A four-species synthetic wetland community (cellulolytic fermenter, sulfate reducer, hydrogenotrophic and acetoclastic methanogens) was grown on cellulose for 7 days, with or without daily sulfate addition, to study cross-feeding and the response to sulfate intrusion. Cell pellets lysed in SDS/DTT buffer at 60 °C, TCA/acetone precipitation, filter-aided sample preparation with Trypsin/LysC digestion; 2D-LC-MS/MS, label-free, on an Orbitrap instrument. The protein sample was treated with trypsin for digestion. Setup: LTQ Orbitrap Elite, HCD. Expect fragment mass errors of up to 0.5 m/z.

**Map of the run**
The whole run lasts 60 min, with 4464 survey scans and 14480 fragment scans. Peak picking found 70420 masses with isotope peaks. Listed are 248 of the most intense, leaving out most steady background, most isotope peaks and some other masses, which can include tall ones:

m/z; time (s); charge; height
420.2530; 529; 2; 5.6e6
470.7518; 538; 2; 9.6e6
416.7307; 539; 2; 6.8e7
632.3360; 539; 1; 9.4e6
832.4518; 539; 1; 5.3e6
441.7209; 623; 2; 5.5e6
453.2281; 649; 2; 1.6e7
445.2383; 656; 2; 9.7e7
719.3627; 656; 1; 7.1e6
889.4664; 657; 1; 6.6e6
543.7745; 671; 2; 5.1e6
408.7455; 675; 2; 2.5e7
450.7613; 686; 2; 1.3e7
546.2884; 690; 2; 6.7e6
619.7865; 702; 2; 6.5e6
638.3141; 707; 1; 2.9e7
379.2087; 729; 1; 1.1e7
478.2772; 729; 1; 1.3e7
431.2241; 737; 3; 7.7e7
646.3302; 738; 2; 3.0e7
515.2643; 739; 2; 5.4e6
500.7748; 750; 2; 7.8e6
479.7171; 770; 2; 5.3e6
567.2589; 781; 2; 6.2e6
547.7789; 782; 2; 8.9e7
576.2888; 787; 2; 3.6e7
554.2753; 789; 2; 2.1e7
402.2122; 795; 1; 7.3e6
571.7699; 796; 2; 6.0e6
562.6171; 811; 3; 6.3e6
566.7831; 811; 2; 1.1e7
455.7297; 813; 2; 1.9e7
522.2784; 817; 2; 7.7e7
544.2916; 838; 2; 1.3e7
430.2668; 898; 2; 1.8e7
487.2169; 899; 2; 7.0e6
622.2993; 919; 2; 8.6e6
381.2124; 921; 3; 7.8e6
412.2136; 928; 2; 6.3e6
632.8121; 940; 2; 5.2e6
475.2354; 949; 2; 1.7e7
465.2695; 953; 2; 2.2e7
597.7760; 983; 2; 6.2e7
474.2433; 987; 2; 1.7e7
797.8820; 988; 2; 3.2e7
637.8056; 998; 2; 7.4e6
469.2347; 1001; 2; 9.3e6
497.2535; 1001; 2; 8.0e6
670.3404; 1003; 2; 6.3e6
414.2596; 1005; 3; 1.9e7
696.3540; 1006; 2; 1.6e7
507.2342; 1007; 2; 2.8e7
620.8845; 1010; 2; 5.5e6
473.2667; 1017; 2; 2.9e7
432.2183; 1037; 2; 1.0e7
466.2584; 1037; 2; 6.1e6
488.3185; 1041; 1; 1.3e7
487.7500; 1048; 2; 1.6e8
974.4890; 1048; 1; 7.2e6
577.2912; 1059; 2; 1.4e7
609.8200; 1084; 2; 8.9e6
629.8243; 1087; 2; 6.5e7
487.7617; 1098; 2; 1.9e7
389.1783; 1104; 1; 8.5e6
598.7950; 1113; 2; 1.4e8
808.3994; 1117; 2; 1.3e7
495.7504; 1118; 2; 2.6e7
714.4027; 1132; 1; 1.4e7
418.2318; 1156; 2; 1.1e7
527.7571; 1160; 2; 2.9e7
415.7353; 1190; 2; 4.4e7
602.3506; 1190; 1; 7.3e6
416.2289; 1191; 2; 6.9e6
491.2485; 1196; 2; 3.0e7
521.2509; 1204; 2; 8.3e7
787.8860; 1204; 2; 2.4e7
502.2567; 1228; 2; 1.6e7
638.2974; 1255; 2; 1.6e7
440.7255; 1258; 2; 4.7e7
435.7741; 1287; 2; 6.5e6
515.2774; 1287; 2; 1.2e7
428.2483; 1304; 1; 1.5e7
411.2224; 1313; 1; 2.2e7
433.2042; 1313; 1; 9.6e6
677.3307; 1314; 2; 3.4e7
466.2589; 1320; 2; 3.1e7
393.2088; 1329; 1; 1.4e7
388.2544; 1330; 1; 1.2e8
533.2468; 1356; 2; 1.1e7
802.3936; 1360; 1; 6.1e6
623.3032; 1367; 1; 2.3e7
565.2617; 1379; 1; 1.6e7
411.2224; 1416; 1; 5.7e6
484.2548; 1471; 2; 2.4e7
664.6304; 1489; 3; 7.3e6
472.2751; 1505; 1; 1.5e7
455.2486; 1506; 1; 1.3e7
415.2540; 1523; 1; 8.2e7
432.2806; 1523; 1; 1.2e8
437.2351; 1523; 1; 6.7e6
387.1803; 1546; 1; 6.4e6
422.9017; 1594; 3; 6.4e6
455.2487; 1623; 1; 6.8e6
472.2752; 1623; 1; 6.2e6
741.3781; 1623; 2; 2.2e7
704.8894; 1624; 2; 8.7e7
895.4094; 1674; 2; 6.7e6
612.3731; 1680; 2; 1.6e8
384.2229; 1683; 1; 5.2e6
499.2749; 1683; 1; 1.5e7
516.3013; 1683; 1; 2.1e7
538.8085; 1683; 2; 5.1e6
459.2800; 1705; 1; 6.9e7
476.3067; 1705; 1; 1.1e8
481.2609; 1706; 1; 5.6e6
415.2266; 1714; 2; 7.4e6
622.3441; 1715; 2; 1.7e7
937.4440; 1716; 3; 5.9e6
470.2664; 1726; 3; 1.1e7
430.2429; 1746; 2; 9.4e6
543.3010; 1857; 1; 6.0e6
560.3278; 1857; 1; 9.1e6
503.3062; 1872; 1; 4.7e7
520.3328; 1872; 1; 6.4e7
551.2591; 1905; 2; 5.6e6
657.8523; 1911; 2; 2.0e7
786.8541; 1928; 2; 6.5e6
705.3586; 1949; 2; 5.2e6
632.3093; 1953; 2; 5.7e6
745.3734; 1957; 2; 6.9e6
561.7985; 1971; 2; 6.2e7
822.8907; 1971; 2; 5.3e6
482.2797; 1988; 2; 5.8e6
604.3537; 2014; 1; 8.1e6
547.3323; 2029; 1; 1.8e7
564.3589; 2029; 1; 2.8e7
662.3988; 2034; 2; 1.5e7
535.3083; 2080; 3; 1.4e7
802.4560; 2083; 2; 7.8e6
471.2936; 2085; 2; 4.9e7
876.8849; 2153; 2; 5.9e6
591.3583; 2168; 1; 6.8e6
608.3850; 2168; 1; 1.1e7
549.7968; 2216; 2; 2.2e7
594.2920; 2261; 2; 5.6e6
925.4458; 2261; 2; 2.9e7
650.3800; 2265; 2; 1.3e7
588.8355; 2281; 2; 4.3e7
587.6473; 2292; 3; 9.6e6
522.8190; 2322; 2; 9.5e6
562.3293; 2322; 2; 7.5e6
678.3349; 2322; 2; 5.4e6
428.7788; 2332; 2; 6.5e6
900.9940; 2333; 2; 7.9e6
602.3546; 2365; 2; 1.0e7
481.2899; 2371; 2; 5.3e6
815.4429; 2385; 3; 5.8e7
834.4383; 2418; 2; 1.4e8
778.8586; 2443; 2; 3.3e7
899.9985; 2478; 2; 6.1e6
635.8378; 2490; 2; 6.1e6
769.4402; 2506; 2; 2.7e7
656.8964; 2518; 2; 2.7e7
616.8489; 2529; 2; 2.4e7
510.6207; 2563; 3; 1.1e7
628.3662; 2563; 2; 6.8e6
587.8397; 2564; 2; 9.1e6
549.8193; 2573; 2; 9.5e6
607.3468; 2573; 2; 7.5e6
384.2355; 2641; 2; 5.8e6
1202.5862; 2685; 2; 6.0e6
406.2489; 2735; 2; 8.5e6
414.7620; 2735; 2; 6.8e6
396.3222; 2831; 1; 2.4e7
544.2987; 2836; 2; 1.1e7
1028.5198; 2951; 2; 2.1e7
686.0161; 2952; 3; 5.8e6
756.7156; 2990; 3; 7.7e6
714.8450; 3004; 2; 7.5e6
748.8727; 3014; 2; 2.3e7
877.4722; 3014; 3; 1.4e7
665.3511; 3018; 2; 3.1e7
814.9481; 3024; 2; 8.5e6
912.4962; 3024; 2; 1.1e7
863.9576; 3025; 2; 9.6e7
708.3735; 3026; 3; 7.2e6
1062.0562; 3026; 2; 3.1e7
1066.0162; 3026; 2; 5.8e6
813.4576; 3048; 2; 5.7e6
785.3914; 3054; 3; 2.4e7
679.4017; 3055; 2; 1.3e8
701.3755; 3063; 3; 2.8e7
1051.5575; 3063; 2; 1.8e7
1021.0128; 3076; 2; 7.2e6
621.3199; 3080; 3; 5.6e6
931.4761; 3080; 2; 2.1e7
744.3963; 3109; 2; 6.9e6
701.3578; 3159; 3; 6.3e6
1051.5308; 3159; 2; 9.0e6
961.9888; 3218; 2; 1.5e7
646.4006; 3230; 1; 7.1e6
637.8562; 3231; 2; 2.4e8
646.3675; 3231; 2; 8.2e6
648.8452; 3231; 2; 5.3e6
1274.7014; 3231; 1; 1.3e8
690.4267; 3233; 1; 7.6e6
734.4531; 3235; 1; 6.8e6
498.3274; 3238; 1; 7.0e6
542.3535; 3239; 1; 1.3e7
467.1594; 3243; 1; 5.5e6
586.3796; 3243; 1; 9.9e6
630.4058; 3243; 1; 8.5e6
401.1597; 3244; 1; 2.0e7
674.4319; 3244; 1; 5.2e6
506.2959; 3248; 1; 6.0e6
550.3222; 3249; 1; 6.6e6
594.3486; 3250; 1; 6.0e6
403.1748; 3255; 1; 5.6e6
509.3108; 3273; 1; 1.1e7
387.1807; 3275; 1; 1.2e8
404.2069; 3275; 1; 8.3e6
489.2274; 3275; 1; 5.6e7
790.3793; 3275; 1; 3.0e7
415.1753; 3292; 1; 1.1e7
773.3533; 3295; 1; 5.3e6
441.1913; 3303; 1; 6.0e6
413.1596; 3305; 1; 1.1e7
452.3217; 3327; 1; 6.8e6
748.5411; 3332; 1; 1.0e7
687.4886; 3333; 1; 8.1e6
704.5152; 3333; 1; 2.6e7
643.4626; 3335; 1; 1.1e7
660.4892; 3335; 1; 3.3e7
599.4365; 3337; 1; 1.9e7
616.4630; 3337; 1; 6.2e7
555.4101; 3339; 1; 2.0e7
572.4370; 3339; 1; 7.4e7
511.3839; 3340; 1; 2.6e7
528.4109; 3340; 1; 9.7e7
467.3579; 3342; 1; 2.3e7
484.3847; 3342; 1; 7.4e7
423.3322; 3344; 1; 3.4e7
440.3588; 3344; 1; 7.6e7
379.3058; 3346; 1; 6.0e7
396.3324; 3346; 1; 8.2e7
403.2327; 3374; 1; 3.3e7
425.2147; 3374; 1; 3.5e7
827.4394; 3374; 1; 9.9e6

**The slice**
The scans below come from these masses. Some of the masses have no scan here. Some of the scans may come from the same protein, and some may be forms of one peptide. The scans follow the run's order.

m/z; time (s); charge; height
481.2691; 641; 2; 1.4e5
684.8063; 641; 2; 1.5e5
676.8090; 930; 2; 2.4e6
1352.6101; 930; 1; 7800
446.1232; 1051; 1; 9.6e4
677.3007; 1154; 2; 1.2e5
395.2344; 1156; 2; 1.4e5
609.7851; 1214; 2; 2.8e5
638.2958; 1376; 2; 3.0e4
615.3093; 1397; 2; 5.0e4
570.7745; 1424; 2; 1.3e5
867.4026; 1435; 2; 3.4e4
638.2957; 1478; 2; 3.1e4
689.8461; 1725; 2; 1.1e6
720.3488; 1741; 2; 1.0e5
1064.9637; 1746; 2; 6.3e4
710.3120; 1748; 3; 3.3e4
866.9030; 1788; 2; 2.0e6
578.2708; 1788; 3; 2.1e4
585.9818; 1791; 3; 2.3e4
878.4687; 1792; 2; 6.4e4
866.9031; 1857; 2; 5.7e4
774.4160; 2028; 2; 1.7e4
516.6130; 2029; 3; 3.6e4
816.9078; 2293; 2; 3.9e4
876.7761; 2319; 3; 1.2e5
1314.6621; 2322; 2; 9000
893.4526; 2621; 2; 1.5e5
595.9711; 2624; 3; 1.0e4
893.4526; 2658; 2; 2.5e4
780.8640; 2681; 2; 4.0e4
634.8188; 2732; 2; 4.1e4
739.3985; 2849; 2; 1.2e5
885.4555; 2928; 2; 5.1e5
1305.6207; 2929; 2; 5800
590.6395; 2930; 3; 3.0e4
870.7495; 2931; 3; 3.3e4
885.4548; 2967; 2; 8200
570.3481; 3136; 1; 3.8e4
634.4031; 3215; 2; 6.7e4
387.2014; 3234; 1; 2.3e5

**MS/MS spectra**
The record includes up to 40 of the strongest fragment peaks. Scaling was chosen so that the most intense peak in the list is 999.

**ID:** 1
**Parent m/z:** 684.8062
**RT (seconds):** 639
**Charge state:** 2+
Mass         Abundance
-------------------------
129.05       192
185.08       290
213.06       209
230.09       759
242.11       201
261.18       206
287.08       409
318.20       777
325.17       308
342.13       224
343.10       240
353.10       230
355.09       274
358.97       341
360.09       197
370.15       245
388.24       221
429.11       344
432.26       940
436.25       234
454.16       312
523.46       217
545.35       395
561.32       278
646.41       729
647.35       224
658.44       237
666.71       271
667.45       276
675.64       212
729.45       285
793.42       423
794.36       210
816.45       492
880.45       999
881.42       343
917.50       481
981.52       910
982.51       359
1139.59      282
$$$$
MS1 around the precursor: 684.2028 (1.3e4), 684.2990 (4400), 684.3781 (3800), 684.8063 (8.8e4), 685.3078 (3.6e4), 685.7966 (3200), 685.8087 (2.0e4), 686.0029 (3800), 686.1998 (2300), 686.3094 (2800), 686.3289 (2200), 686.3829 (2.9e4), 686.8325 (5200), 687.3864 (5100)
Putative peptide: DNGTTSM(ox)TLNGGGK [firm, 99%]
Peak identities: {"y1-H2O": 129.05, "b2-NH3": 213.06, "b2": 230.09, "y3": 261.18, "b3": 287.08, "y4": 318.20, "b4-H2O": 370.15, "b4": 388.24, "y5": 432.26, "y6": 545.35, "y12-H2O++": 561.32, "y7": 646.41, "y7 iso1": 647.35, "precursor-H2O++": 675.64, "y8": 793.42, "y8 iso1": 794.36, "y9": 880.45, "y9 iso1": 881.42, "y10": 981.52, "y10 iso1": 982.51, "y12": 1139.59}

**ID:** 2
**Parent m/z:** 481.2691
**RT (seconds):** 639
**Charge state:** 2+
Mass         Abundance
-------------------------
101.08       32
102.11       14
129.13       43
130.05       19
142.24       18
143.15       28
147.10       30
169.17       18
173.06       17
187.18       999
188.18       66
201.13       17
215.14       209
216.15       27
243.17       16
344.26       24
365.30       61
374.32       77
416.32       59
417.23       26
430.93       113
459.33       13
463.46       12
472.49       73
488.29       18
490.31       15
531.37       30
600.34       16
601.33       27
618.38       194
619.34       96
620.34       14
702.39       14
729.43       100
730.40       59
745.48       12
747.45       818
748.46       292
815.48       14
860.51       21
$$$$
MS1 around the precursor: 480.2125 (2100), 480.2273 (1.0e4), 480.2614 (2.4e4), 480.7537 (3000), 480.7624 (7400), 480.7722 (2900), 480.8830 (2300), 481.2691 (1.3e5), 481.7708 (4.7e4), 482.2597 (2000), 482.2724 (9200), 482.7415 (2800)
Putative peptide: TIESDRLK [firm, 99%]
Peak identities: {"y1-H2O": 129.13, "y1": 147.10, "a2": 187.18, "b2": 215.14, "b3": 344.26, "y6-H2O++": 365.30, "y6++": 374.32, "y3": 416.32, "y7++": 430.93, "precursor-H2O++": 472.49, "y4": 531.37, "y5-NH3": 601.33, "y5": 618.38, "y5 iso1": 619.34, "b6": 702.39, "y6-H2O": 729.43, "y6": 747.45, "y6 iso1": 748.46, "b7": 815.48, "y7": 860.51}

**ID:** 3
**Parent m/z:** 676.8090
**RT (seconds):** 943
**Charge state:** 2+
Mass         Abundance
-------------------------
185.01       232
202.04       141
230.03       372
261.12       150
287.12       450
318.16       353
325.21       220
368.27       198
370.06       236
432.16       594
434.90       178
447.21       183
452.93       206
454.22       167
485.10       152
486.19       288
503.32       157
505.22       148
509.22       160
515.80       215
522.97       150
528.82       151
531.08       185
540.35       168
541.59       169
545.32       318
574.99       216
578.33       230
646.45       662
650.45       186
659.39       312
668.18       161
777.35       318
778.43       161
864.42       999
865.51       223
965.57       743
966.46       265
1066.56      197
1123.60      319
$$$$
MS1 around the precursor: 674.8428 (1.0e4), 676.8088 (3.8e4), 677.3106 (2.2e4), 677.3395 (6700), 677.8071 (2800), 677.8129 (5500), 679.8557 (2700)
Relative to scan 1, the neutral mass is about 15.99 Da lighter. Recurring here: scan 1's b2, b3, y3, y4, y5, y6 and y7. Shifted by that mass: scan 1's y8 to 777.35, y9 to 864.42, y10 to 965.57, y12 to 1123.60.
Putative peptide: DNGTTSMTLNGGGK [firm, 99%]
Peak identities: {"a2": 202.04, "b2": 230.03, "y3": 261.12, "b3": 287.12, "y4": 318.16, "b4-H2O": 370.06, "y5": 432.16, "y6": 545.32, "y7": 646.45, "y8": 777.35, "y8 iso1": 778.43, "y9": 864.42, "y9 iso1": 865.51, "y10": 965.57, "y10 iso1": 966.46, "y11": 1066.56, "y12": 1123.60}

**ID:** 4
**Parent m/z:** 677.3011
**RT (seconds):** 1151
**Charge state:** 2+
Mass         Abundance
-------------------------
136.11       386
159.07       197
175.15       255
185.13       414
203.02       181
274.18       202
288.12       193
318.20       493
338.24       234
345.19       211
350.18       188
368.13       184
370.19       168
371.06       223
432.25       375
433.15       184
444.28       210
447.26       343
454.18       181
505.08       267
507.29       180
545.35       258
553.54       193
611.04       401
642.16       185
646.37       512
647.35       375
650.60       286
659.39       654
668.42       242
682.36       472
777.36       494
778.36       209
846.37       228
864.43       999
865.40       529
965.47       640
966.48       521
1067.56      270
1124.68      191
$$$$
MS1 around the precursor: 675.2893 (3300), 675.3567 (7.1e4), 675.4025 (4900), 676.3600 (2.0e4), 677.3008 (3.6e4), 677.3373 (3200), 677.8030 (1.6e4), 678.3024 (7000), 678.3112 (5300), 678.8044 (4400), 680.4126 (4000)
Relative to scan 3, this peptide measures about 0.98 Da heavier. Recurring here: scan 3's y4, y5, y6, y7, y8, y9 and y10.
Putative peptide: DN(deam)GTTSMTLNGGGK [good, 95%]
Peak identities: {"a2": 203.02, "b3": 288.12, "y4": 318.20, "b4-H2O": 371.06, "y5": 432.25, "y6": 545.35, "y7": 646.37, "precursor-H2O++": 668.42, "y8": 777.36, "y8 iso1": 778.36, "y9-H2O": 846.37, "y9": 864.43, "y9 iso1": 865.40, "y10": 965.47}

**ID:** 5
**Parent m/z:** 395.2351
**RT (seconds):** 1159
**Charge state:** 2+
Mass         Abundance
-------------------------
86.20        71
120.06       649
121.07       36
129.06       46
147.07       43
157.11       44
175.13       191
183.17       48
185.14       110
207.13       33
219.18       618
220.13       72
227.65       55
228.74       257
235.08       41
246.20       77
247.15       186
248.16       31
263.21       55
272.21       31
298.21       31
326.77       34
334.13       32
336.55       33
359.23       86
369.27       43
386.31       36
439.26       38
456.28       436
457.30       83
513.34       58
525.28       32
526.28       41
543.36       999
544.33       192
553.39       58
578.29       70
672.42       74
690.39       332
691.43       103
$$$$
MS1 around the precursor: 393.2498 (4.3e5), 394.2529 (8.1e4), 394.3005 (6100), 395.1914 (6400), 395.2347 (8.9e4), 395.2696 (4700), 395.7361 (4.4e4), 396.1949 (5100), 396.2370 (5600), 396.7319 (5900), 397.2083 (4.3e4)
Putative peptide: VFSPIAR [firm, 99%]
Peak identities: {"imm. L/I": 86.20, "imm. F": 120.06, "y1-H2O": 157.11, "y1": 175.13, "a2": 219.18, "y4++": 228.74, "y2": 246.20, "b2": 247.15, "y5++": 272.21, "b3": 334.13, "y3": 359.23, "precursor-H2O++": 386.31, "y4-NH3": 439.26, "y4": 456.28, "y4 iso1": 457.30, "y5-H2O": 525.28, "y5": 543.36, "b5": 544.33, "y6-H2O": 672.42, "y6": 690.39, "y6 iso1": 691.43}

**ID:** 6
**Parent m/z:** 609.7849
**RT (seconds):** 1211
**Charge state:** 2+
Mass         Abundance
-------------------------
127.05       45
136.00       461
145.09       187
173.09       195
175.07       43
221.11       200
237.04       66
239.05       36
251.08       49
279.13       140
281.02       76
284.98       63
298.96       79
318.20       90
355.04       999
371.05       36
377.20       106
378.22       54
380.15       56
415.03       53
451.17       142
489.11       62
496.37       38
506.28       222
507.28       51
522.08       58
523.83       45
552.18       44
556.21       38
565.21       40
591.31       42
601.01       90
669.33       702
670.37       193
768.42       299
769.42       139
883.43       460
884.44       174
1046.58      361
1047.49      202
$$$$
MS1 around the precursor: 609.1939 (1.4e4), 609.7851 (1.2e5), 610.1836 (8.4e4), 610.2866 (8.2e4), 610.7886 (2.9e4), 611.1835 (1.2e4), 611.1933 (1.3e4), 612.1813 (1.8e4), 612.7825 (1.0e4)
Putative peptide: ATYDVYETTR [firm, 99%]
Peak identities: {"imm. Y": 136.00, "a2": 145.09, "b2": 173.09, "y1": 175.07, "b3-H2O": 318.20, "y3": 377.20, "b4": 451.17, "y4": 506.28, "y4 iso1": 507.28, "y8++": 523.83, "precursor-H2O++": 601.01, "y5": 669.33, "y5 iso1": 670.37, "y6": 768.42, "y6 iso1": 769.42, "y7": 883.43, "y7 iso1": 884.44, "y8": 1046.58, "y8 iso1": 1047.49}

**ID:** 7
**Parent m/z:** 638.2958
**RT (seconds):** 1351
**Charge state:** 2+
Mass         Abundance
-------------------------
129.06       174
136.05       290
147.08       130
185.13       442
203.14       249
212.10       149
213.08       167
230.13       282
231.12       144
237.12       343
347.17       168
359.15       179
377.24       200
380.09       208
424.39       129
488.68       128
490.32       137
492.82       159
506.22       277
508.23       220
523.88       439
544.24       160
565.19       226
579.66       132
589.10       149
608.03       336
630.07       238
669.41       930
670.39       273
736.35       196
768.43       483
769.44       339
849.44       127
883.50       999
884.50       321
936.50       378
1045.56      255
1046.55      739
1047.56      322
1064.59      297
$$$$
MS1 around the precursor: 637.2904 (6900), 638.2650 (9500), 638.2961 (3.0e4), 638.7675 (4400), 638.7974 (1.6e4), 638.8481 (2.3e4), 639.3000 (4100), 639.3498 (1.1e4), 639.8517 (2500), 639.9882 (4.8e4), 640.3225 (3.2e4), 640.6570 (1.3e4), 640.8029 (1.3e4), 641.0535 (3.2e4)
Compared with scan 6, this peptide measures about 57.02 Da heavier. Recurring here: scan 6's y3, y4, y5, y6, y7, y8 and y8++. Shifted by that mass: scan 6's b2 to 230.13 (b3 here), b4 to 508.23 (b5 here).
Putative peptide: GATYDVYETTR [firm, 99%]
Peak identities: {"b2": 129.06, "imm. Y": 136.05, "b3-H2O": 212.10, "b3-NH3": 213.08, "b3": 230.13, "y3-H2O": 359.15, "y3": 377.24, "y4": 506.22, "b5": 508.23, "y8++": 523.88, "y5": 669.41, "y5 iso1": 670.39, "y6": 768.43, "y7": 883.50, "y7 iso1": 884.50, "y8": 1046.55, "y8 iso1": 1047.56}

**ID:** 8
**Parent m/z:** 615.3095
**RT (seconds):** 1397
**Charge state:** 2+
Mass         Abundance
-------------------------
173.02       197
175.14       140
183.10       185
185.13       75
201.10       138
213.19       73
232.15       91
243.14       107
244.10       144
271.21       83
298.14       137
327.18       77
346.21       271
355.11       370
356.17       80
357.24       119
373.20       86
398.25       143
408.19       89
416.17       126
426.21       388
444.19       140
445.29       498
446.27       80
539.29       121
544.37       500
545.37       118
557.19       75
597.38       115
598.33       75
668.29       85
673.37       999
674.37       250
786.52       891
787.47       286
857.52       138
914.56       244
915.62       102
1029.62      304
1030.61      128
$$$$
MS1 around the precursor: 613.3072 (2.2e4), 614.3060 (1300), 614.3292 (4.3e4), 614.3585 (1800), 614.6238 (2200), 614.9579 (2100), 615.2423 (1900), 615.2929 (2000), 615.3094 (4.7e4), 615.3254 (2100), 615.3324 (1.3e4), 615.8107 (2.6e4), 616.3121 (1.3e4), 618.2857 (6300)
Putative peptide: EADGALEVVNGR [firm, 99%]
Peak identities: {"a2": 173.02, "y1": 175.14, "b2-H2O": 183.10, "b2": 201.10, "y2": 232.15, "b3-H2O": 298.14, "y3": 346.21, "b4-H2O": 355.11, "b4": 373.20, "a5": 416.17, "b5-H2O": 426.21, "b5": 444.19, "y4": 445.29, "y4 iso1": 446.27, "b6-H2O": 539.29, "y5": 544.37, "y5 iso1": 545.37, "b6": 557.19, "b7-H2O": 668.29, "y6": 673.37, "y6 iso1": 674.37, "y7": 786.52, "y7 iso1": 787.47, "y8": 857.52, "y9": 914.56, "y9 iso1": 915.62, "y10": 1029.62, "y10 iso1": 1030.61}

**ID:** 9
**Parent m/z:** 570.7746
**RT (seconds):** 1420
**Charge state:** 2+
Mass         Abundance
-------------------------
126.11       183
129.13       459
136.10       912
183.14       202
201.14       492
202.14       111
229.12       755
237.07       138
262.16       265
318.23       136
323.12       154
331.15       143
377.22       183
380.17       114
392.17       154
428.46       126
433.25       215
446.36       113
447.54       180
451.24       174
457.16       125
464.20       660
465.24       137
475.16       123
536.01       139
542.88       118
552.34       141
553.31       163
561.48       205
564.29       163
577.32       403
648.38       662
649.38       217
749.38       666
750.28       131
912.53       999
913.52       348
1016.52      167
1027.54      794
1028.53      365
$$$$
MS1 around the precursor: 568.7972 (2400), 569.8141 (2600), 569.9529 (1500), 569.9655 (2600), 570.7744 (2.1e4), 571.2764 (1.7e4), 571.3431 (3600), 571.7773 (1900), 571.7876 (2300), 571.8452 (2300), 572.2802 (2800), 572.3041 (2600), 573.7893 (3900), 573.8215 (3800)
Putative peptide: IDYTAISDKD [firm, 99%]
Peak identities: {"imm. Y": 136.10, "a2": 201.14, "b2": 229.12, "y2": 262.16, "y3": 377.22, "b3": 392.17, "y4": 464.20, "b4-H2O": 475.16, "b5": 564.29, "y5": 577.32, "y6": 648.38, "y6 iso1": 649.38, "y7": 749.38, "y7 iso1": 750.28, "y8": 912.53, "y8 iso1": 913.52, "y9": 1027.54, "y9 iso1": 1028.53}

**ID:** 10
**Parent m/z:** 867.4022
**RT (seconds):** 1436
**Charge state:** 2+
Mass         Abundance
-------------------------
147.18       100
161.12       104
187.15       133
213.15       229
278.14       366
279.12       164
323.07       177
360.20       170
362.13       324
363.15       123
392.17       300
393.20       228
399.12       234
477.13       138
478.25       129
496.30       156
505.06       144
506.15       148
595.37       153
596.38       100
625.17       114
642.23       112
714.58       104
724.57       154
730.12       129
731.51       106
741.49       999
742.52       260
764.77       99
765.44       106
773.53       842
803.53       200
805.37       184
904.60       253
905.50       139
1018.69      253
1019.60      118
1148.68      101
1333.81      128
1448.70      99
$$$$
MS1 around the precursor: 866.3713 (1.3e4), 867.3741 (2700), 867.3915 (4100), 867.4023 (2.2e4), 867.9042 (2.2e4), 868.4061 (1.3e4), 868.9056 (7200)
Putative peptide: TSPDGEENYPGNLNVK [firm, 99%]
Peak identities: {"y1": 147.18, "a2": 161.12, "y3": 360.20, "y7": 741.49, "y7 iso1": 742.52, "y14++": 773.53, "y8": 904.60, "y8 iso1": 905.50, "y9": 1018.69, "y9 iso1": 1019.60, "y12": 1333.81, "y13": 1448.70}

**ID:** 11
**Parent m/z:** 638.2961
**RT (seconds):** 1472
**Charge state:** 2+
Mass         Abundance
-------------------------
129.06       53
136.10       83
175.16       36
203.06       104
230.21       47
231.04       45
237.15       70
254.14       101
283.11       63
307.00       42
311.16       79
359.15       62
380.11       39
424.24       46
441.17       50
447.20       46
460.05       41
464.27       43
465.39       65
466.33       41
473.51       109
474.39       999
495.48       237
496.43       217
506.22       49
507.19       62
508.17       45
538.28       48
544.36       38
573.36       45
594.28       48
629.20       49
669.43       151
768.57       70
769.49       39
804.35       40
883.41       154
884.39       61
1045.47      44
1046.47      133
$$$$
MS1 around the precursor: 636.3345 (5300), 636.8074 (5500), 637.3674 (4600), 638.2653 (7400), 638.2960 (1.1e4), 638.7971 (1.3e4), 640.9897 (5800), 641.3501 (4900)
Same precursor as scan 7, but 2 min later. Shared peaks include scan 7's b2, b3, b5, y4, y5, y7 and y8.
Putative peptide: GATYDVYETTR [firm, 99%]
Peak identities: {"b2": 129.06, "imm. Y": 136.10, "y1": 175.16, "b3": 230.21, "y3-H2O": 359.15, "y4": 506.22, "b5": 508.17, "y5": 669.43, "y7": 883.41, "y7 iso1": 884.39, "y8": 1046.47}

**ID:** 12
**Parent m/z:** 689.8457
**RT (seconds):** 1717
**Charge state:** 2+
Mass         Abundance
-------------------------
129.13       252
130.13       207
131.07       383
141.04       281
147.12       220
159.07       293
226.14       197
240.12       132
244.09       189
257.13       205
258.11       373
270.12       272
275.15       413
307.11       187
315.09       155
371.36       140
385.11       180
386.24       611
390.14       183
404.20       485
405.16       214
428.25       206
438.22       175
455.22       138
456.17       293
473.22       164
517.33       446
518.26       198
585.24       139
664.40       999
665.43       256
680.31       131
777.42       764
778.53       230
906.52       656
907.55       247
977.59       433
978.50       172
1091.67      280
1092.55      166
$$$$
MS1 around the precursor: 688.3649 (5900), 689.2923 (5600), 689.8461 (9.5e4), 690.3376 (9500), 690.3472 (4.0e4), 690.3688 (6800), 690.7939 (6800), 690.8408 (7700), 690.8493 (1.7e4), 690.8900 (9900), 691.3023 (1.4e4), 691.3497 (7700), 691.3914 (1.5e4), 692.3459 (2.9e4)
Putative peptide: GTENAEIFIEQK [firm, 99%]
Peak identities: {"y1-H2O": 129.13, "a2": 131.07, "b2-H2O": 141.04, "y1": 147.12, "b2": 159.07, "y2-H2O": 257.13, "y2-NH3": 258.11, "b3-H2O": 270.12, "y2": 275.15, "b4-NH3": 385.11, "y3-H2O": 386.24, "y3": 404.20, "b5-H2O": 455.22, "b5-NH3": 456.17, "b5": 473.22, "y4": 517.33, "y4 iso1": 518.26, "b6-NH3": 585.24, "y5": 664.40, "y5 iso1": 665.43, "y6": 777.42, "y6 iso1": 778.53, "y7": 906.52, "y7 iso1": 907.55, "y8": 977.59, "y8 iso1": 978.50, "y9": 1091.67, "y9 iso1": 1092.55}

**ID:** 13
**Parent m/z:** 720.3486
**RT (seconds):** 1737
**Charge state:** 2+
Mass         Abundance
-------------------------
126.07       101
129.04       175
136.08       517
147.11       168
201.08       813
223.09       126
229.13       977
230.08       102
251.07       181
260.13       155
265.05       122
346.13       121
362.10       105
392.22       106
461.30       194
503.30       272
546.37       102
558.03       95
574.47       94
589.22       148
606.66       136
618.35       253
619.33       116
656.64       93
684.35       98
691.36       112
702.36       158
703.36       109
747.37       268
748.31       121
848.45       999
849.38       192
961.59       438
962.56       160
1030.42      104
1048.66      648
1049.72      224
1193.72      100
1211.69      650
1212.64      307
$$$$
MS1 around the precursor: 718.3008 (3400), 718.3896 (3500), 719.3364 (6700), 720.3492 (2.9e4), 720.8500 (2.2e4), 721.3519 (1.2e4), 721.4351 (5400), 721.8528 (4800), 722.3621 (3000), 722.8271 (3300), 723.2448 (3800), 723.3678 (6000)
Putative peptide: VEYSLTEDNELK [firm, 99%]
Peak identities: {"y1-H2O": 129.04, "imm. Y": 136.08, "y1": 147.11, "a2": 201.08, "b2": 229.13, "y2": 260.13, "b3": 392.22, "b4-H2O": 461.30, "y4": 503.30, "y10++": 606.66, "y5": 618.35, "y5 iso1": 619.33, "y6": 747.37, "y6 iso1": 748.31, "y7": 848.45, "y7 iso1": 849.38, "y8": 961.59, "y8 iso1": 962.56, "y9": 1048.66, "y9 iso1": 1049.72, "y10": 1211.69, "y10 iso1": 1212.64}

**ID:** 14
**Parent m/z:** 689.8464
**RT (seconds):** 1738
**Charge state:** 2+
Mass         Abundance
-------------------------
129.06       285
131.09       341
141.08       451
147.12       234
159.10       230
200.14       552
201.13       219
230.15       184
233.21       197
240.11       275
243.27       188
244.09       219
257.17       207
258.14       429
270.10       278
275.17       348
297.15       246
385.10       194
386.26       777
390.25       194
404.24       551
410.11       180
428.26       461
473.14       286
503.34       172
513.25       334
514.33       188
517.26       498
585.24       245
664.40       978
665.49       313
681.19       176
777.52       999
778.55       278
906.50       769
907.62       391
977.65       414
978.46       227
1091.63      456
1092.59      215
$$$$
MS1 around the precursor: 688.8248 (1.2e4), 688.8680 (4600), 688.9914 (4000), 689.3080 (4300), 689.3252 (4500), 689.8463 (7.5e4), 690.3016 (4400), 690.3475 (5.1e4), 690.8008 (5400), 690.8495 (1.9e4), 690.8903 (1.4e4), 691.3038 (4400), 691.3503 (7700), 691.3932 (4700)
Same precursor as scan 12 and at about the same time. Shared peaks include that scan's y2, y3, y4, y5, y6, y7, y8 and y9.
Putative peptide: GTENAEIFIEQK [firm, 99%]
Peak identities: {"y1-H2O": 129.06, "a2": 131.09, "b2-H2O": 141.08, "y1": 147.12, "b2": 159.10, "y2-H2O": 257.17, "y2-NH3": 258.14, "b3-H2O": 270.10, "y2": 275.17, "b4-NH3": 385.10, "y3-H2O": 386.26, "y3": 404.24, "b5": 473.14, "y4": 517.26, "b6-NH3": 585.24, "y5": 664.40, "y5 iso1": 665.49, "precursor-H2O++": 681.19, "y6": 777.52, "y6 iso1": 778.55, "y7": 906.50, "y7 iso1": 907.62, "y8": 977.65, "y8 iso1": 978.46, "y9": 1091.63, "y9 iso1": 1092.59}

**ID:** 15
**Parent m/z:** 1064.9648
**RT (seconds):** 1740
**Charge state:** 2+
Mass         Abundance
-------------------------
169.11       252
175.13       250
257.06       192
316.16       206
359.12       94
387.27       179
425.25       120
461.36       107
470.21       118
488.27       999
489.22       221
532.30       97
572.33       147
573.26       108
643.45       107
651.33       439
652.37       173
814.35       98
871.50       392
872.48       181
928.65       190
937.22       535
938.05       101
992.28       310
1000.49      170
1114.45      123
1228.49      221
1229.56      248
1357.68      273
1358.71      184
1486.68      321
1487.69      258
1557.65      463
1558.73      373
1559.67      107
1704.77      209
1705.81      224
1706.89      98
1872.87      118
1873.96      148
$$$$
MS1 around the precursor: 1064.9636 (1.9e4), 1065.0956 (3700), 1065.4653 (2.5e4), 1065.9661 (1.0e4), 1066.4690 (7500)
Putative peptide: AGQPAFAEENNEGYYPTDR [firm, 99%]
Peak identities: {"y1": 175.13, "b3": 257.06, "b5": 425.25, "y4-H2O": 470.21, "y4": 488.27, "y4 iso1": 489.22, "b6": 572.33, "b7": 643.45, "y5": 651.33, "y5 iso1": 652.37, "y6": 814.35, "y7": 871.50, "y7 iso1": 872.48, "y16++": 937.22, "y8": 1000.49, "y9": 1114.45, "y10": 1228.49, "y11": 1357.68, "y11 iso1": 1358.71, "y12": 1486.68, "y12 iso1": 1487.69, "y13": 1557.65, "y13 iso1": 1558.73, "y14": 1704.77, "y14 iso1": 1705.81, "y16": 1872.87, "y16 iso1": 1873.96}

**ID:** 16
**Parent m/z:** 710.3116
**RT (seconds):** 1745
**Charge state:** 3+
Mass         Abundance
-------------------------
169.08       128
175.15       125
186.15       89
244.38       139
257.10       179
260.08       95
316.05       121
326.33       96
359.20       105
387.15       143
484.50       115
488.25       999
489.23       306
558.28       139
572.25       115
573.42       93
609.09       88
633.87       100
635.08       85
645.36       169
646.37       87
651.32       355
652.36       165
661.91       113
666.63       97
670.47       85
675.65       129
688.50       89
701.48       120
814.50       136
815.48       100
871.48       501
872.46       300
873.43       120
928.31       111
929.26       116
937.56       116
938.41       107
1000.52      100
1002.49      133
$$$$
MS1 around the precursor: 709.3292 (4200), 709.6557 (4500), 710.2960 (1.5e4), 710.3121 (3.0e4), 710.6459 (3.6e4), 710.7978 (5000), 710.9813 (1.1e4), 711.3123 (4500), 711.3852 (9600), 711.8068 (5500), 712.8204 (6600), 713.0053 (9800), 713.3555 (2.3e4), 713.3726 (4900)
Same neutral mass as scan 15, in a different charge state and at about the same time. The peaks in common include scan 15's b3, b6, y1, y4, y5, y6, y7 and y8.
Putative peptide: AGQPAFAEENNEGYYPTDR [good, 90%]
Peak identities: {"y1": 175.15, "b3": 257.10, "y5++": 326.33, "y4": 488.25, "y4 iso1": 489.23, "b6": 572.25, "y5": 651.32, "y5 iso1": 652.36, "y11-H2O++": 670.47, "y6": 814.50, "y7": 871.48, "y7 iso1": 872.46, "y8": 1000.52}

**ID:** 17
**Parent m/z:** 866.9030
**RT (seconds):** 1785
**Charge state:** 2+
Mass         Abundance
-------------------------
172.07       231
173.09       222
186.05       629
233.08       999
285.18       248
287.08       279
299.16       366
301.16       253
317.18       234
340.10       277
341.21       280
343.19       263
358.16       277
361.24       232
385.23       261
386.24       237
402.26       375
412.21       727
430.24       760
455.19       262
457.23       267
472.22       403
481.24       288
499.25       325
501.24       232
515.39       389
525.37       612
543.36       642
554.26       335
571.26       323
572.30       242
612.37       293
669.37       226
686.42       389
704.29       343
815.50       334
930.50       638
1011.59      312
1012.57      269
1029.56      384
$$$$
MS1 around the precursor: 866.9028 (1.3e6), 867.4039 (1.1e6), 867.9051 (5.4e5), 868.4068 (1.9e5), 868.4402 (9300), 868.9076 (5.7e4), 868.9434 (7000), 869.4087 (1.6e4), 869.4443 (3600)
Putative peptide: LSGTALSNADVNGDGQVD [good, 90%]
Peak identities: {"y2": 233.08, "b4-H2O": 341.21, "y3-H2O": 343.19, "y3": 361.24, "a5": 402.26, "b5-H2O": 412.21, "b5": 430.24, "a6": 515.39, "b6-H2O": 525.37, "b6": 543.36, "b7-H2O": 612.37, "y7": 704.29, "b9": 815.50, "b10": 930.50, "b11-H2O": 1011.59, "b11": 1029.56}

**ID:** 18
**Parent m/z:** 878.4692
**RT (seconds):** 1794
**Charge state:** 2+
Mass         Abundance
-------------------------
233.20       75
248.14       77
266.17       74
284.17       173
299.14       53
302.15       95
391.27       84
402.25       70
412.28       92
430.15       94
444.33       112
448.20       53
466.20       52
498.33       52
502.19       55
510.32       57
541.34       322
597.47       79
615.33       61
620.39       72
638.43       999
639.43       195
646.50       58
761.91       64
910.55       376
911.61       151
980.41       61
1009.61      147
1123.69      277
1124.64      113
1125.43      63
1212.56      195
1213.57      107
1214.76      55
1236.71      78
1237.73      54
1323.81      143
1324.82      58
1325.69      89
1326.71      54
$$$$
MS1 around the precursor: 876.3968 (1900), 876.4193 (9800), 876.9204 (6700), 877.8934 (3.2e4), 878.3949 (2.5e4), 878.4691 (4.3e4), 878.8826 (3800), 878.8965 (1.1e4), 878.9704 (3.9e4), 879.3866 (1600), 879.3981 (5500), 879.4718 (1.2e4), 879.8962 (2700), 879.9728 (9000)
Putative peptide: VTTMSINVGSQPPPVTK [firm, 99%]
Peak identities: {"y2": 248.14, "b3-H2O": 284.17, "b3": 302.15, "y4": 444.33, "b5-H2O": 502.19, "y5": 541.34, "b6-H2O": 615.33, "y6-H2O": 620.39, "y6": 638.43, "y6 iso1": 639.43, "y9": 910.55, "y9 iso1": 911.61, "y10": 1009.61, "y11": 1123.69, "y11 iso1": 1124.64, "y12": 1236.71, "y12 iso1": 1237.73, "y13": 1323.81, "y13 iso1": 1324.82}

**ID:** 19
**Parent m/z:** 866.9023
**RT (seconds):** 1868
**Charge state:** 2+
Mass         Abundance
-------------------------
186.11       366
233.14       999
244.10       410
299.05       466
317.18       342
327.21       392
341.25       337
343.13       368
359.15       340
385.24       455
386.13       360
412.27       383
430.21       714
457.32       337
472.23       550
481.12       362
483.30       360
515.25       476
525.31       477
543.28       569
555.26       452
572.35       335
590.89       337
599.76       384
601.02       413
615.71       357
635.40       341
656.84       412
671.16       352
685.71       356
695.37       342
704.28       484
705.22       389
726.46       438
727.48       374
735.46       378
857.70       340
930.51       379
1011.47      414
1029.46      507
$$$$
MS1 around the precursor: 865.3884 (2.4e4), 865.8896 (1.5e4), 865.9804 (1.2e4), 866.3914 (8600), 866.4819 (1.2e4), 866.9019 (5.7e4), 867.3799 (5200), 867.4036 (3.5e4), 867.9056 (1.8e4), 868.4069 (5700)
The same precursor as scan 17. The peaks in common include that scan's b5, b6, b10, b11, y2 and y7.
Putative peptide: LSGTALSNADVNGDGQVD [good, 90%]
Peak identities: {"y2": 233.14, "b4": 359.15, "b5": 430.21, "b6-H2O": 525.31, "b6": 543.28, "y7": 704.28, "precursor-H2O++": 857.70, "b10": 930.51, "b11-H2O": 1011.47, "b11": 1029.46}

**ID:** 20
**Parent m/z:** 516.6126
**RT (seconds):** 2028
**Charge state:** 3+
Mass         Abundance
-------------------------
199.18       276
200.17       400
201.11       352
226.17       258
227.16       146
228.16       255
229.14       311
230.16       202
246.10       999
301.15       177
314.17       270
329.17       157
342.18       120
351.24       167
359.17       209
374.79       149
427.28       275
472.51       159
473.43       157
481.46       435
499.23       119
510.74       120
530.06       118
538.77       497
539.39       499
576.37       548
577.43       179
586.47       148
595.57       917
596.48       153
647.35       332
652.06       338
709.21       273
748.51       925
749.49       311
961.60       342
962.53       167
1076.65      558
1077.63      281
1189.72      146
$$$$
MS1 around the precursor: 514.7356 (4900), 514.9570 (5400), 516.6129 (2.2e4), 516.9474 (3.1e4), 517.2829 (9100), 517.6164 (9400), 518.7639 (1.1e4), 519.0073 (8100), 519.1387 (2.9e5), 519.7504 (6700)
Putative peptide: MNIIDGGVTAPKGFK [firm, 99%]
Peak identities: {"b2-H2O": 228.16, "b2": 246.10, "b3-NH3 or b7-H2O++": 342.18, "y3": 351.24, "b3": 359.17, "y7++": 374.79, "y10++": 481.46, "precursor-H2O+++": 510.74, "y11++": 538.77, "y5": 576.37, "y5 iso1": 577.43, "y12-H2O++": 586.47, "y12++": 595.57, "y6": 647.35, "y13++": 652.06, "y14++": 709.21, "y7": 748.51, "y7 iso1": 749.49, "y10": 961.60, "y10 iso1": 962.53, "y11": 1076.65, "y11 iso1": 1077.63, "y12": 1189.72}

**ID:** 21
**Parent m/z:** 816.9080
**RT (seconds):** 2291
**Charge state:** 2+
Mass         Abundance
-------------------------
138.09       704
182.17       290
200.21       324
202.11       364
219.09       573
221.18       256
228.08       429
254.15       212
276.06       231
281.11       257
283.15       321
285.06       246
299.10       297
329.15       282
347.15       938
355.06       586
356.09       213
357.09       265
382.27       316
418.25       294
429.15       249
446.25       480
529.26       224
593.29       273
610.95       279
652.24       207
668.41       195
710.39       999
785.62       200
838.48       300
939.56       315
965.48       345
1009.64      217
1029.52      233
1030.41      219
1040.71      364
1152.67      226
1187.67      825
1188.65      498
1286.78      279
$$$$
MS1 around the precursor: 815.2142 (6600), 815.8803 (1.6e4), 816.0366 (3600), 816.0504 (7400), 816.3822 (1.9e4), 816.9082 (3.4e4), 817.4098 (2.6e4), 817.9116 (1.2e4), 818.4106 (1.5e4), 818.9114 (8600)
Putative peptide: AM(ox)QVFTTKPGVQFY [firm, 99%]
Peak identities: {"y1": 182.17, "b2": 219.09, "y2 or b3-H2O": 329.15, "b3": 347.15, "a4": 418.25, "b4-NH3": 429.15, "b4": 446.25, "b5": 593.29, "y6": 710.39, "y7": 838.48, "y8": 939.56, "y9": 1040.71, "y10": 1187.67, "y10 iso1": 1188.65, "y11": 1286.78}

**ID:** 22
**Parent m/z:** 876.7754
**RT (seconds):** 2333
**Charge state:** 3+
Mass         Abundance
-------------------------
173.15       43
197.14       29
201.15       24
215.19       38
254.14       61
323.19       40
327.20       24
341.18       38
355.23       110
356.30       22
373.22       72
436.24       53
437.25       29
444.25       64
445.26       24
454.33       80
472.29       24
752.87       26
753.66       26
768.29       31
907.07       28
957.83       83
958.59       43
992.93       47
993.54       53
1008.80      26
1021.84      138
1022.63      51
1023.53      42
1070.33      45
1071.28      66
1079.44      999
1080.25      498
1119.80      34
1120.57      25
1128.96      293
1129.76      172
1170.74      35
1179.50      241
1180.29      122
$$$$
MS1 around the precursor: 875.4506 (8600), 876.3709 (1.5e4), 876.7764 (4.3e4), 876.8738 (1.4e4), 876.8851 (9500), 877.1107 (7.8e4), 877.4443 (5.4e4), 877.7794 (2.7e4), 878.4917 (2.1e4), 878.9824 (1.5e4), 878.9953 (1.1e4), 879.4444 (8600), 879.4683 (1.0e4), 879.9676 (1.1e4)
Putative peptide: GTITVDGATYDVYETTRVNQPSIK [good, 90%]
Peak identities: {"b3-H2O": 254.14, "b4-H2O": 355.23, "b4-H2O iso1": 356.30, "b4": 373.22, "y4": 444.25, "y4 iso1": 445.26, "b5-H2O": 454.33, "b5": 472.29, "y20+++": 752.87, "y15++": 907.07, "y16++": 957.83, "y17++": 992.93, "y18++": 1021.84, "y19++": 1079.44, "y20++": 1128.96, "y21++": 1179.50}

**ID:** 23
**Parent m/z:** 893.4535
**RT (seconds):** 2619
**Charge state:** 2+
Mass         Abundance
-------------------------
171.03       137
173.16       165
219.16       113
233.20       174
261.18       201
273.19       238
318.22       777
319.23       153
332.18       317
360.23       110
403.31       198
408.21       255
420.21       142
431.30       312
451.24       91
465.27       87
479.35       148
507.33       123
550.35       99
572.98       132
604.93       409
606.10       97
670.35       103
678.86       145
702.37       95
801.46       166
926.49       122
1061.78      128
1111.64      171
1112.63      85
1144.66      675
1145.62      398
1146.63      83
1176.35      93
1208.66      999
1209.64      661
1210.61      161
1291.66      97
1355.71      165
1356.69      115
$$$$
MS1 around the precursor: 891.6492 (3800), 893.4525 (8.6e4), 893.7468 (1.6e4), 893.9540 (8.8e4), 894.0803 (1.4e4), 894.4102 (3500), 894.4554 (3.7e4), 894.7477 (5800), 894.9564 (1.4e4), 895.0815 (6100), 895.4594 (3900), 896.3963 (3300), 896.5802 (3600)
Putative peptide: VAFLFPGQGAQYVGM(ox)GK [firm, 99%]
Peak identities: {"b2": 171.03, "b3": 318.22, "a4": 403.31, "y4": 408.21, "b4": 431.30, "y5": 507.33, "a5": 550.35, "y12++": 604.93, "y6": 670.35, "y9": 926.49, "y11": 1111.64, "y11 iso1": 1112.63, "y12": 1208.66, "y12 iso1": 1209.64, "y13": 1355.71, "y13 iso1": 1356.69}

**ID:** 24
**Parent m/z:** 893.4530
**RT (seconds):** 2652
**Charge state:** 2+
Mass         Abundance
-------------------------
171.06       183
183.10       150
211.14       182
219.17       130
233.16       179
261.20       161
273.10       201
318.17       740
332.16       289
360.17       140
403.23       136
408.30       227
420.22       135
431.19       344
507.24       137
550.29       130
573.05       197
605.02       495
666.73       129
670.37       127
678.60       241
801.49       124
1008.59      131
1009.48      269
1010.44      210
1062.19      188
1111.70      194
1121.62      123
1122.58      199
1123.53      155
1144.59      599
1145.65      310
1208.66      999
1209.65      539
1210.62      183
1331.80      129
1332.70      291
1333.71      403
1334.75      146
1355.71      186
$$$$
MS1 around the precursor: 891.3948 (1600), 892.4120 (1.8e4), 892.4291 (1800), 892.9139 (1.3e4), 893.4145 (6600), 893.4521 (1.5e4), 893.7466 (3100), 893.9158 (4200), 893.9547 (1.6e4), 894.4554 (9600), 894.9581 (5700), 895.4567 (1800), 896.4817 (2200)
Same precursor as scan 23. The peaks in common include that scan's b4, y4, y5, y6, y11, y12, y12++ and y13.
Putative peptide: VAFLFPGQGAQYVGM(ox)GK [firm, 99%]
Peak identities: {"b2": 171.06, "b3": 318.17, "a4": 403.23, "y4": 408.30, "b4": 431.19, "y5": 507.24, "a5": 550.29, "y12++": 605.02, "y6": 670.37, "y13++": 678.60, "y11": 1111.70, "y12": 1208.66, "y12 iso1": 1209.65, "y13": 1355.71}

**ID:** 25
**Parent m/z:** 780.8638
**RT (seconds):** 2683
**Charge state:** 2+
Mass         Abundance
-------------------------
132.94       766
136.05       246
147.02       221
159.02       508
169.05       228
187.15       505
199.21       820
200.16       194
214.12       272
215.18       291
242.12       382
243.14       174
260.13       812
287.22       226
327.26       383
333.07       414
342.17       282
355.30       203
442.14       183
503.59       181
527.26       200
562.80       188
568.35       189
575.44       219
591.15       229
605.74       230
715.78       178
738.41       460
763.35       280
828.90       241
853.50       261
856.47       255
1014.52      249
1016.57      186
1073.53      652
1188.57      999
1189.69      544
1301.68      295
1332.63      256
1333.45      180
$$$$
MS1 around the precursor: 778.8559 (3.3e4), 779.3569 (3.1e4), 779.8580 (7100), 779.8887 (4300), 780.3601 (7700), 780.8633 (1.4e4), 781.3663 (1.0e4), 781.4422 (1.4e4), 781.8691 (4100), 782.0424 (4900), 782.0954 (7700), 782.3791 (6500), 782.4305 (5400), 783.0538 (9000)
Putative peptide: TGTIDGYDYELWK [firm, 99%]
Peak identities: {"imm. Y": 136.05, "y1": 147.02, "b3-H2O": 242.12, "b3": 260.13, "y2": 333.07, "b4-H2O": 355.30, "b6-H2O": 527.26, "y4": 575.44, "y5": 738.41, "y6": 853.50, "y7": 1016.57, "y8": 1073.53, "y9": 1188.57, "y9 iso1": 1189.69, "y10": 1301.68}

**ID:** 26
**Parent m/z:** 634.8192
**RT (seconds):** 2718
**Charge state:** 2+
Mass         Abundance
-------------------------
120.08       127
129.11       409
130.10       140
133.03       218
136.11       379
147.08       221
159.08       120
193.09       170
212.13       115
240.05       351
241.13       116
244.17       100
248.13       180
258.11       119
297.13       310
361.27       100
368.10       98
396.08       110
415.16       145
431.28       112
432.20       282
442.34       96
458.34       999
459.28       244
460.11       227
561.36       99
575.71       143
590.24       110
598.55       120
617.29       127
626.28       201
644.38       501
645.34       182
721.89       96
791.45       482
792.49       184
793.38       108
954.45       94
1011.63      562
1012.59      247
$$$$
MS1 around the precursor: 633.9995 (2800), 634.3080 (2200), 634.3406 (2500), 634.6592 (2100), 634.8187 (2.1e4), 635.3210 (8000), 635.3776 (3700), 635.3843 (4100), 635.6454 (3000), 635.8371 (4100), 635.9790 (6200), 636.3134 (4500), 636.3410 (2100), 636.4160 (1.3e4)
Putative peptide: EQGYFWPLTK [firm, 99%]
Peak identities: {"imm. F": 120.08, "y1-H2O": 129.11, "imm. Y": 136.11, "y1": 147.08, "imm. W": 159.08, "b2-H2O": 240.05, "y2": 248.13, "b2": 258.11, "b3-H2O": 297.13, "y3": 361.27, "y4": 458.34, "y4 iso1": 459.28, "y5": 644.38, "y5 iso1": 645.34, "y6": 791.45, "y6 iso1": 792.49, "y7": 954.45, "y8": 1011.63, "y8 iso1": 1012.59}

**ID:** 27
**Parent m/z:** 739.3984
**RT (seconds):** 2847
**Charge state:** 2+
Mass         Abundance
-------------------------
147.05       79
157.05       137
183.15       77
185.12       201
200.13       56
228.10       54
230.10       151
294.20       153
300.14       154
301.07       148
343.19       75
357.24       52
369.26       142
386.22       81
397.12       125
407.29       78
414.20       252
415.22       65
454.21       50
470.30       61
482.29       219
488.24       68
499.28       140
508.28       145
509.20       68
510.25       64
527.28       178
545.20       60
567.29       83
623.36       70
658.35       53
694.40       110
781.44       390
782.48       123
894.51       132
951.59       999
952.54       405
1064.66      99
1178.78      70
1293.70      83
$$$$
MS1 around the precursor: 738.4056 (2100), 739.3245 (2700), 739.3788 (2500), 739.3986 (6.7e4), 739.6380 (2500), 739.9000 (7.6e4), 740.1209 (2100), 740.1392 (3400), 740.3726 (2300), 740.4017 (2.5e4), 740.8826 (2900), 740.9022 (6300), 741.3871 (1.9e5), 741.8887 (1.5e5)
Putative peptide: LADNIGISADTLFK [firm, 99%]
Peak identities: {"y1": 147.05, "a2": 157.05, "b2": 185.12, "y2": 294.20, "b3": 300.14, "a4": 386.22, "b4-NH3": 397.12, "y3": 407.29, "b4": 414.20, "b4 iso1": 415.22, "a5": 499.28, "y4": 508.28, "b5": 527.28, "b6-NH3": 567.29, "y5": 623.36, "y6": 694.40, "y7": 781.44, "y7 iso1": 782.48, "y8": 894.51, "y9": 951.59, "y9 iso1": 952.54, "y10": 1064.66, "y11": 1178.78, "y12": 1293.70}

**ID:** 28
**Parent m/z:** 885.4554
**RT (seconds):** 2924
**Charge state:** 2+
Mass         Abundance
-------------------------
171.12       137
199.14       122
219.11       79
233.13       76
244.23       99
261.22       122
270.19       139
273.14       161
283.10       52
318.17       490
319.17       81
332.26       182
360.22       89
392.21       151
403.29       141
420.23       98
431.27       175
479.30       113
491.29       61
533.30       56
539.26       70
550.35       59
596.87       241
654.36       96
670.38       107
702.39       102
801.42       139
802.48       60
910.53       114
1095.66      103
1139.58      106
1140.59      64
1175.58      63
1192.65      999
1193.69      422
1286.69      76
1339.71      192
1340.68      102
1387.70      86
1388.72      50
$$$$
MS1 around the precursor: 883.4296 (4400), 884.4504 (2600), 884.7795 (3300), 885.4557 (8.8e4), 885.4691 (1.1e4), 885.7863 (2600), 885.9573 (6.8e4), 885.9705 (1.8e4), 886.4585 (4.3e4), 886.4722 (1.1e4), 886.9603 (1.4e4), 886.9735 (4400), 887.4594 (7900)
Relative to scan 24, the neutral mass is about 16.00 Da lighter. Recurring here: scan 24's b2, b3 and b4. Moved by the same mass: that scan's y4 to 392.21, y5 to 491.29, y6 to 654.36, y11 to 1095.66, y12 to 1192.65.
Putative peptide: VAFLFPGQGAQYVGMGK [firm, 98%]
Peak identities: {"b2": 171.12, "b3": 318.17, "y4": 392.21, "a4": 403.29, "b4": 431.27, "y5": 491.29, "a5": 550.35, "y12++": 596.87, "y6": 654.36, "y13++": 670.38, "y9": 910.53, "y11": 1095.66, "y12-NH3": 1175.58, "y12": 1192.65, "y12 iso1": 1193.69, "y13": 1339.71, "y13 iso1": 1340.68}

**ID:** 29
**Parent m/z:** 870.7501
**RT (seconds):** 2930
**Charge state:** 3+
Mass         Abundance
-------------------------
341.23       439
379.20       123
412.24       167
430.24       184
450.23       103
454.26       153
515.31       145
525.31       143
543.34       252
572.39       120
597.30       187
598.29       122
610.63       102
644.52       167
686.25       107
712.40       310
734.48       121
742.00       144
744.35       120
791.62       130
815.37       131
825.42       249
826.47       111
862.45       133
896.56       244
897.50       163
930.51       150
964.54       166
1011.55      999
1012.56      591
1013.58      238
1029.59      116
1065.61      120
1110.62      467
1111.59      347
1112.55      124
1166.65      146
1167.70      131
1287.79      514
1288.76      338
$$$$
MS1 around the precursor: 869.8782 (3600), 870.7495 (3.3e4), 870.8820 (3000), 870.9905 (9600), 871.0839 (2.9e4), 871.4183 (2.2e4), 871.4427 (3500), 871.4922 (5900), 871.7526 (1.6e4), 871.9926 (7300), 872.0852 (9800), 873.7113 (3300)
Relative to scan 17, this peptide measures about 877.44 Da heavier. Recurring here: that scan's b5, b6, b9, b10 and b11. Moved by the same mass: scan 17's y2 to 1110.62 (y10 here).
Putative peptide: LSGTALSNADVNGDGQVDALDFATMK [firm, 99%]
Peak identities: {"b4-H2O": 341.23, "y3": 379.20, "b5-H2O": 412.24, "b5": 430.24, "y4": 450.23, "b11++ or a6": 515.31, "b6-H2O": 525.31, "b6": 543.34, "y5": 597.30, "y6": 712.40, "y14++": 734.48, "b16-H2O++": 742.00, "b8": 744.35, "y15++ or b17-H2O++": 791.62, "b9": 815.37, "y7": 825.42, "y7 iso1": 826.47, "y8": 896.56, "y8 iso1": 897.50, "b10": 930.51, "y9": 1011.55, "y9 iso1": 1012.56, "b11": 1029.59, "y10": 1110.62, "y10 iso1": 1111.59}

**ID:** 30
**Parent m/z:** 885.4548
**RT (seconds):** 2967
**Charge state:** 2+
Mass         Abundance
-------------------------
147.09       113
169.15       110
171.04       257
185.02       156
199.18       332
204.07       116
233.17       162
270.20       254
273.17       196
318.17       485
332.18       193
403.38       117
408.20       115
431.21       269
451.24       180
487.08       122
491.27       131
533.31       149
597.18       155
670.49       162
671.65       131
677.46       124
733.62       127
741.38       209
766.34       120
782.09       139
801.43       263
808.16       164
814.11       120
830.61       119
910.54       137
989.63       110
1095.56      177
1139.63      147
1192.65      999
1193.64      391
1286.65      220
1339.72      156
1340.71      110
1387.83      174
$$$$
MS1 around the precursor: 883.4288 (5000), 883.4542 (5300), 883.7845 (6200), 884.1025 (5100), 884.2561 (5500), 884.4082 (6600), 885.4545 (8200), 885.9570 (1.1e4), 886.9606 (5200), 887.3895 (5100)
The same precursor as scan 28. Shared peaks include scan 28's b4, y5, y9, y11, y12, y12++, y13 and y13++.
Putative peptide: VAFLFPGQGAQYVGMGK [firm, 99%]
Peak identities: {"y1": 147.09, "b2": 171.04, "y2": 204.07, "b3": 318.17, "a4": 403.38, "b4": 431.21, "y5": 491.27, "y12++": 597.18, "y13++": 670.49, "y9": 910.54, "y11": 1095.56, "y12": 1192.65, "y12 iso1": 1193.64, "y13": 1339.72, "y13 iso1": 1340.71}

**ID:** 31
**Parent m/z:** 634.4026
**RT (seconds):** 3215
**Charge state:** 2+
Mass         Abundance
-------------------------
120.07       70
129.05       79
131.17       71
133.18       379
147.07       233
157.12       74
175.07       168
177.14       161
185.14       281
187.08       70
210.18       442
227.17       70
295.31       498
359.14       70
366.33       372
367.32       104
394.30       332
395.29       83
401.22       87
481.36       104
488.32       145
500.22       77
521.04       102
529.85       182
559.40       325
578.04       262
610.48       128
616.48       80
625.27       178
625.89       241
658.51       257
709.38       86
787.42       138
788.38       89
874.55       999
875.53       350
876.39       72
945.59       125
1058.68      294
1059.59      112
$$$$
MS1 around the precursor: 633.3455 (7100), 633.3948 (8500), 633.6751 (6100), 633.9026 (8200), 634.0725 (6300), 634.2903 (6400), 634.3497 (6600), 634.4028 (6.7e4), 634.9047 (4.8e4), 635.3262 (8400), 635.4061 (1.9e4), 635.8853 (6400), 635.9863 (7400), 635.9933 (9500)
Putative peptide: not identified

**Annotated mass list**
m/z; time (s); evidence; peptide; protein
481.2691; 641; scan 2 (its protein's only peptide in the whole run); TIESDRLK; Farnesyl diphosphate synthase (B8I3A7) (rests on one peptide)
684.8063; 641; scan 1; DNGTTSM(ox)TLNGGGK; Endo-1,4-beta-xylanase (B8I7X1)
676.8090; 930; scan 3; DNGTTSMTLNGGGK; Endo-1,4-beta-xylanase (B8I7X1)
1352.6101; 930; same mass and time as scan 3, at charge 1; DNGTTSMTLNGGGK; Endo-1,4-beta-xylanase (B8I7X1)
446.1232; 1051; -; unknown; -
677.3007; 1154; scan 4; DN(deam)GTTSMTLNGGGK; Endo-1,4-beta-xylanase (B8I7X1)
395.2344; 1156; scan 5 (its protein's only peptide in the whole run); VFSPIAR; Peptidase M23 (B8I8M3) (rests on one peptide)
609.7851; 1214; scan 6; ATYDVYETTR; Endo-1,4-beta-xylanase (B8I7X1)
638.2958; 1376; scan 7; GATYDVYETTR; Endo-1,4-beta-xylanase (B8I7X1)
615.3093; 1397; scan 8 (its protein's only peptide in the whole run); EADGALEVVNGR; Amino acid ABC transporter, periplasmic amino acid-binding protein (Q72DG3) (rests on one peptide)
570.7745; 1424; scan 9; IDYTAISDKD; Aldose 1-epimerase (B8I1I7)
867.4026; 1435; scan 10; TSPDGEENYPGNLNVK; Aldose 1-epimerase (B8I1I7)
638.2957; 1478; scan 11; GATYDVYETTR; Endo-1,4-beta-xylanase (B8I7X1)
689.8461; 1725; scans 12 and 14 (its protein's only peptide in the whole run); GTENAEIFIEQK; Type IV pilus assembly protein PilO (B8I5K0) (rests on one peptide)
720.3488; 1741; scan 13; VEYSLTEDNELK; Aldose 1-epimerase (B8I1I7)
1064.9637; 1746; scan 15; AGQPAFAEENNEGYYPTDR; Transcriptional regulator, XRE family (B8I150)
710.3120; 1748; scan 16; AGQPAFAEENNEGYYPTDR; Transcriptional regulator, XRE family (B8I150)
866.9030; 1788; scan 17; LSGTALSNADVNGDGQVD; Endo-1,4-beta-xylanase (B8I7X1)
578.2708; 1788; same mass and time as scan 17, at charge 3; LSGTALSNADVNGDGQVD; Endo-1,4-beta-xylanase (B8I7X1)
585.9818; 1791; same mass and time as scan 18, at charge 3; VTTMSINVGSQPPPVTK; Endo-1,4-beta-xylanase (B8I7X1)
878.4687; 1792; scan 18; VTTMSINVGSQPPPVTK; Endo-1,4-beta-xylanase (B8I7X1)
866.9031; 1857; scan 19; LSGTALSNADVNGDGQVD; Endo-1,4-beta-xylanase (B8I7X1)
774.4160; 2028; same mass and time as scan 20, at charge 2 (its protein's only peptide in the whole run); MNIIDGGVTAPKGFK; argJ (rests on one peptide)
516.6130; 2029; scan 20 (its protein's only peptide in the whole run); MNIIDGGVTAPKGFK; argJ (rests on one peptide)
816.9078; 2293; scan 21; AM(ox)QVFTTKPGVQFY; Aldose 1-epimerase (B8I1I7)
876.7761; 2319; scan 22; GTITVDGATYDVYETTRVNQPSIK; Endo-1,4-beta-xylanase (B8I7X1)
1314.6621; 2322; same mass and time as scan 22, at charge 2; GTITVDGATYDVYETTRVNQPSIK; Endo-1,4-beta-xylanase (B8I7X1)
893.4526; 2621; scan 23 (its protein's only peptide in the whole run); VAFLFPGQGAQYVGM(ox)GK; Malonyl CoA-acyl carrier protein transacylase (B8I7Q6) (rests on one peptide)
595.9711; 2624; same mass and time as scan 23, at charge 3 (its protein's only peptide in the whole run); VAFLFPGQGAQYVGM(ox)GK; Malonyl CoA-acyl carrier protein transacylase (B8I7Q6) (rests on one peptide)
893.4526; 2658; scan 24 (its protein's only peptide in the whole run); VAFLFPGQGAQYVGM(ox)GK; Malonyl CoA-acyl carrier protein transacylase (B8I7Q6) (rests on one peptide)
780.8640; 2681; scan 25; TGTIDGYDYELWK; Endo-1,4-beta-xylanase (B8I7X1)
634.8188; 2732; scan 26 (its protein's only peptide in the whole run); EQGYFWPLTK; NADH:flavin oxidoreductase/NADH oxidase (B8HZW6) (rests on one peptide)
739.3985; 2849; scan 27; LADNIGISADTLFK; Transcriptional regulator, XRE family (B8I150)
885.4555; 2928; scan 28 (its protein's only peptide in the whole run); VAFLFPGQGAQYVGMGK; Malonyl CoA-acyl carrier protein transacylase (B8I7Q6) (rests on one peptide)
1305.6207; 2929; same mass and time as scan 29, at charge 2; LSGTALSNADVNGDGQVDALDFATMK; Endo-1,4-beta-xylanase (B8I7X1)
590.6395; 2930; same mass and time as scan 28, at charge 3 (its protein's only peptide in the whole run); VAFLFPGQGAQYVGMGK; Malonyl CoA-acyl carrier protein transacylase (B8I7Q6) (rests on one peptide)
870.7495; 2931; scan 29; LSGTALSNADVNGDGQVDALDFATMK; Endo-1,4-beta-xylanase (B8I7X1)
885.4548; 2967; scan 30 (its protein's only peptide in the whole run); VAFLFPGQGAQYVGMGK; Malonyl CoA-acyl carrier protein transacylase (B8I7Q6) (rests on one peptide)
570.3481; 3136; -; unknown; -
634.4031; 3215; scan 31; unknown; -
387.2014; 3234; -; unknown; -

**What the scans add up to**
- Scans 1, 3, 4, 6, 7, 11, 17, 18, 19, 22, 25 and 29: 8 peptides of Endo-1,4-beta-xylanase (Ccel_0750, B8I7X1). These scans cover residues 35-61, 139-162, 220-236 and 263-288 of its 298 residues.
- Scans 9, 10, 13 and 21: 4 peptides of Aldose 1-epimerase (Ccel_1431, B8I1I7). These scans cover residues 135-172 and 278-291 of its 354 residues.
- Scans 15, 16 and 27: 2 peptides of Transcriptional regulator, XRE family (Ccel_3317, B8I150). These scans cover residues 89-102 and 163-181 of its 281 residues.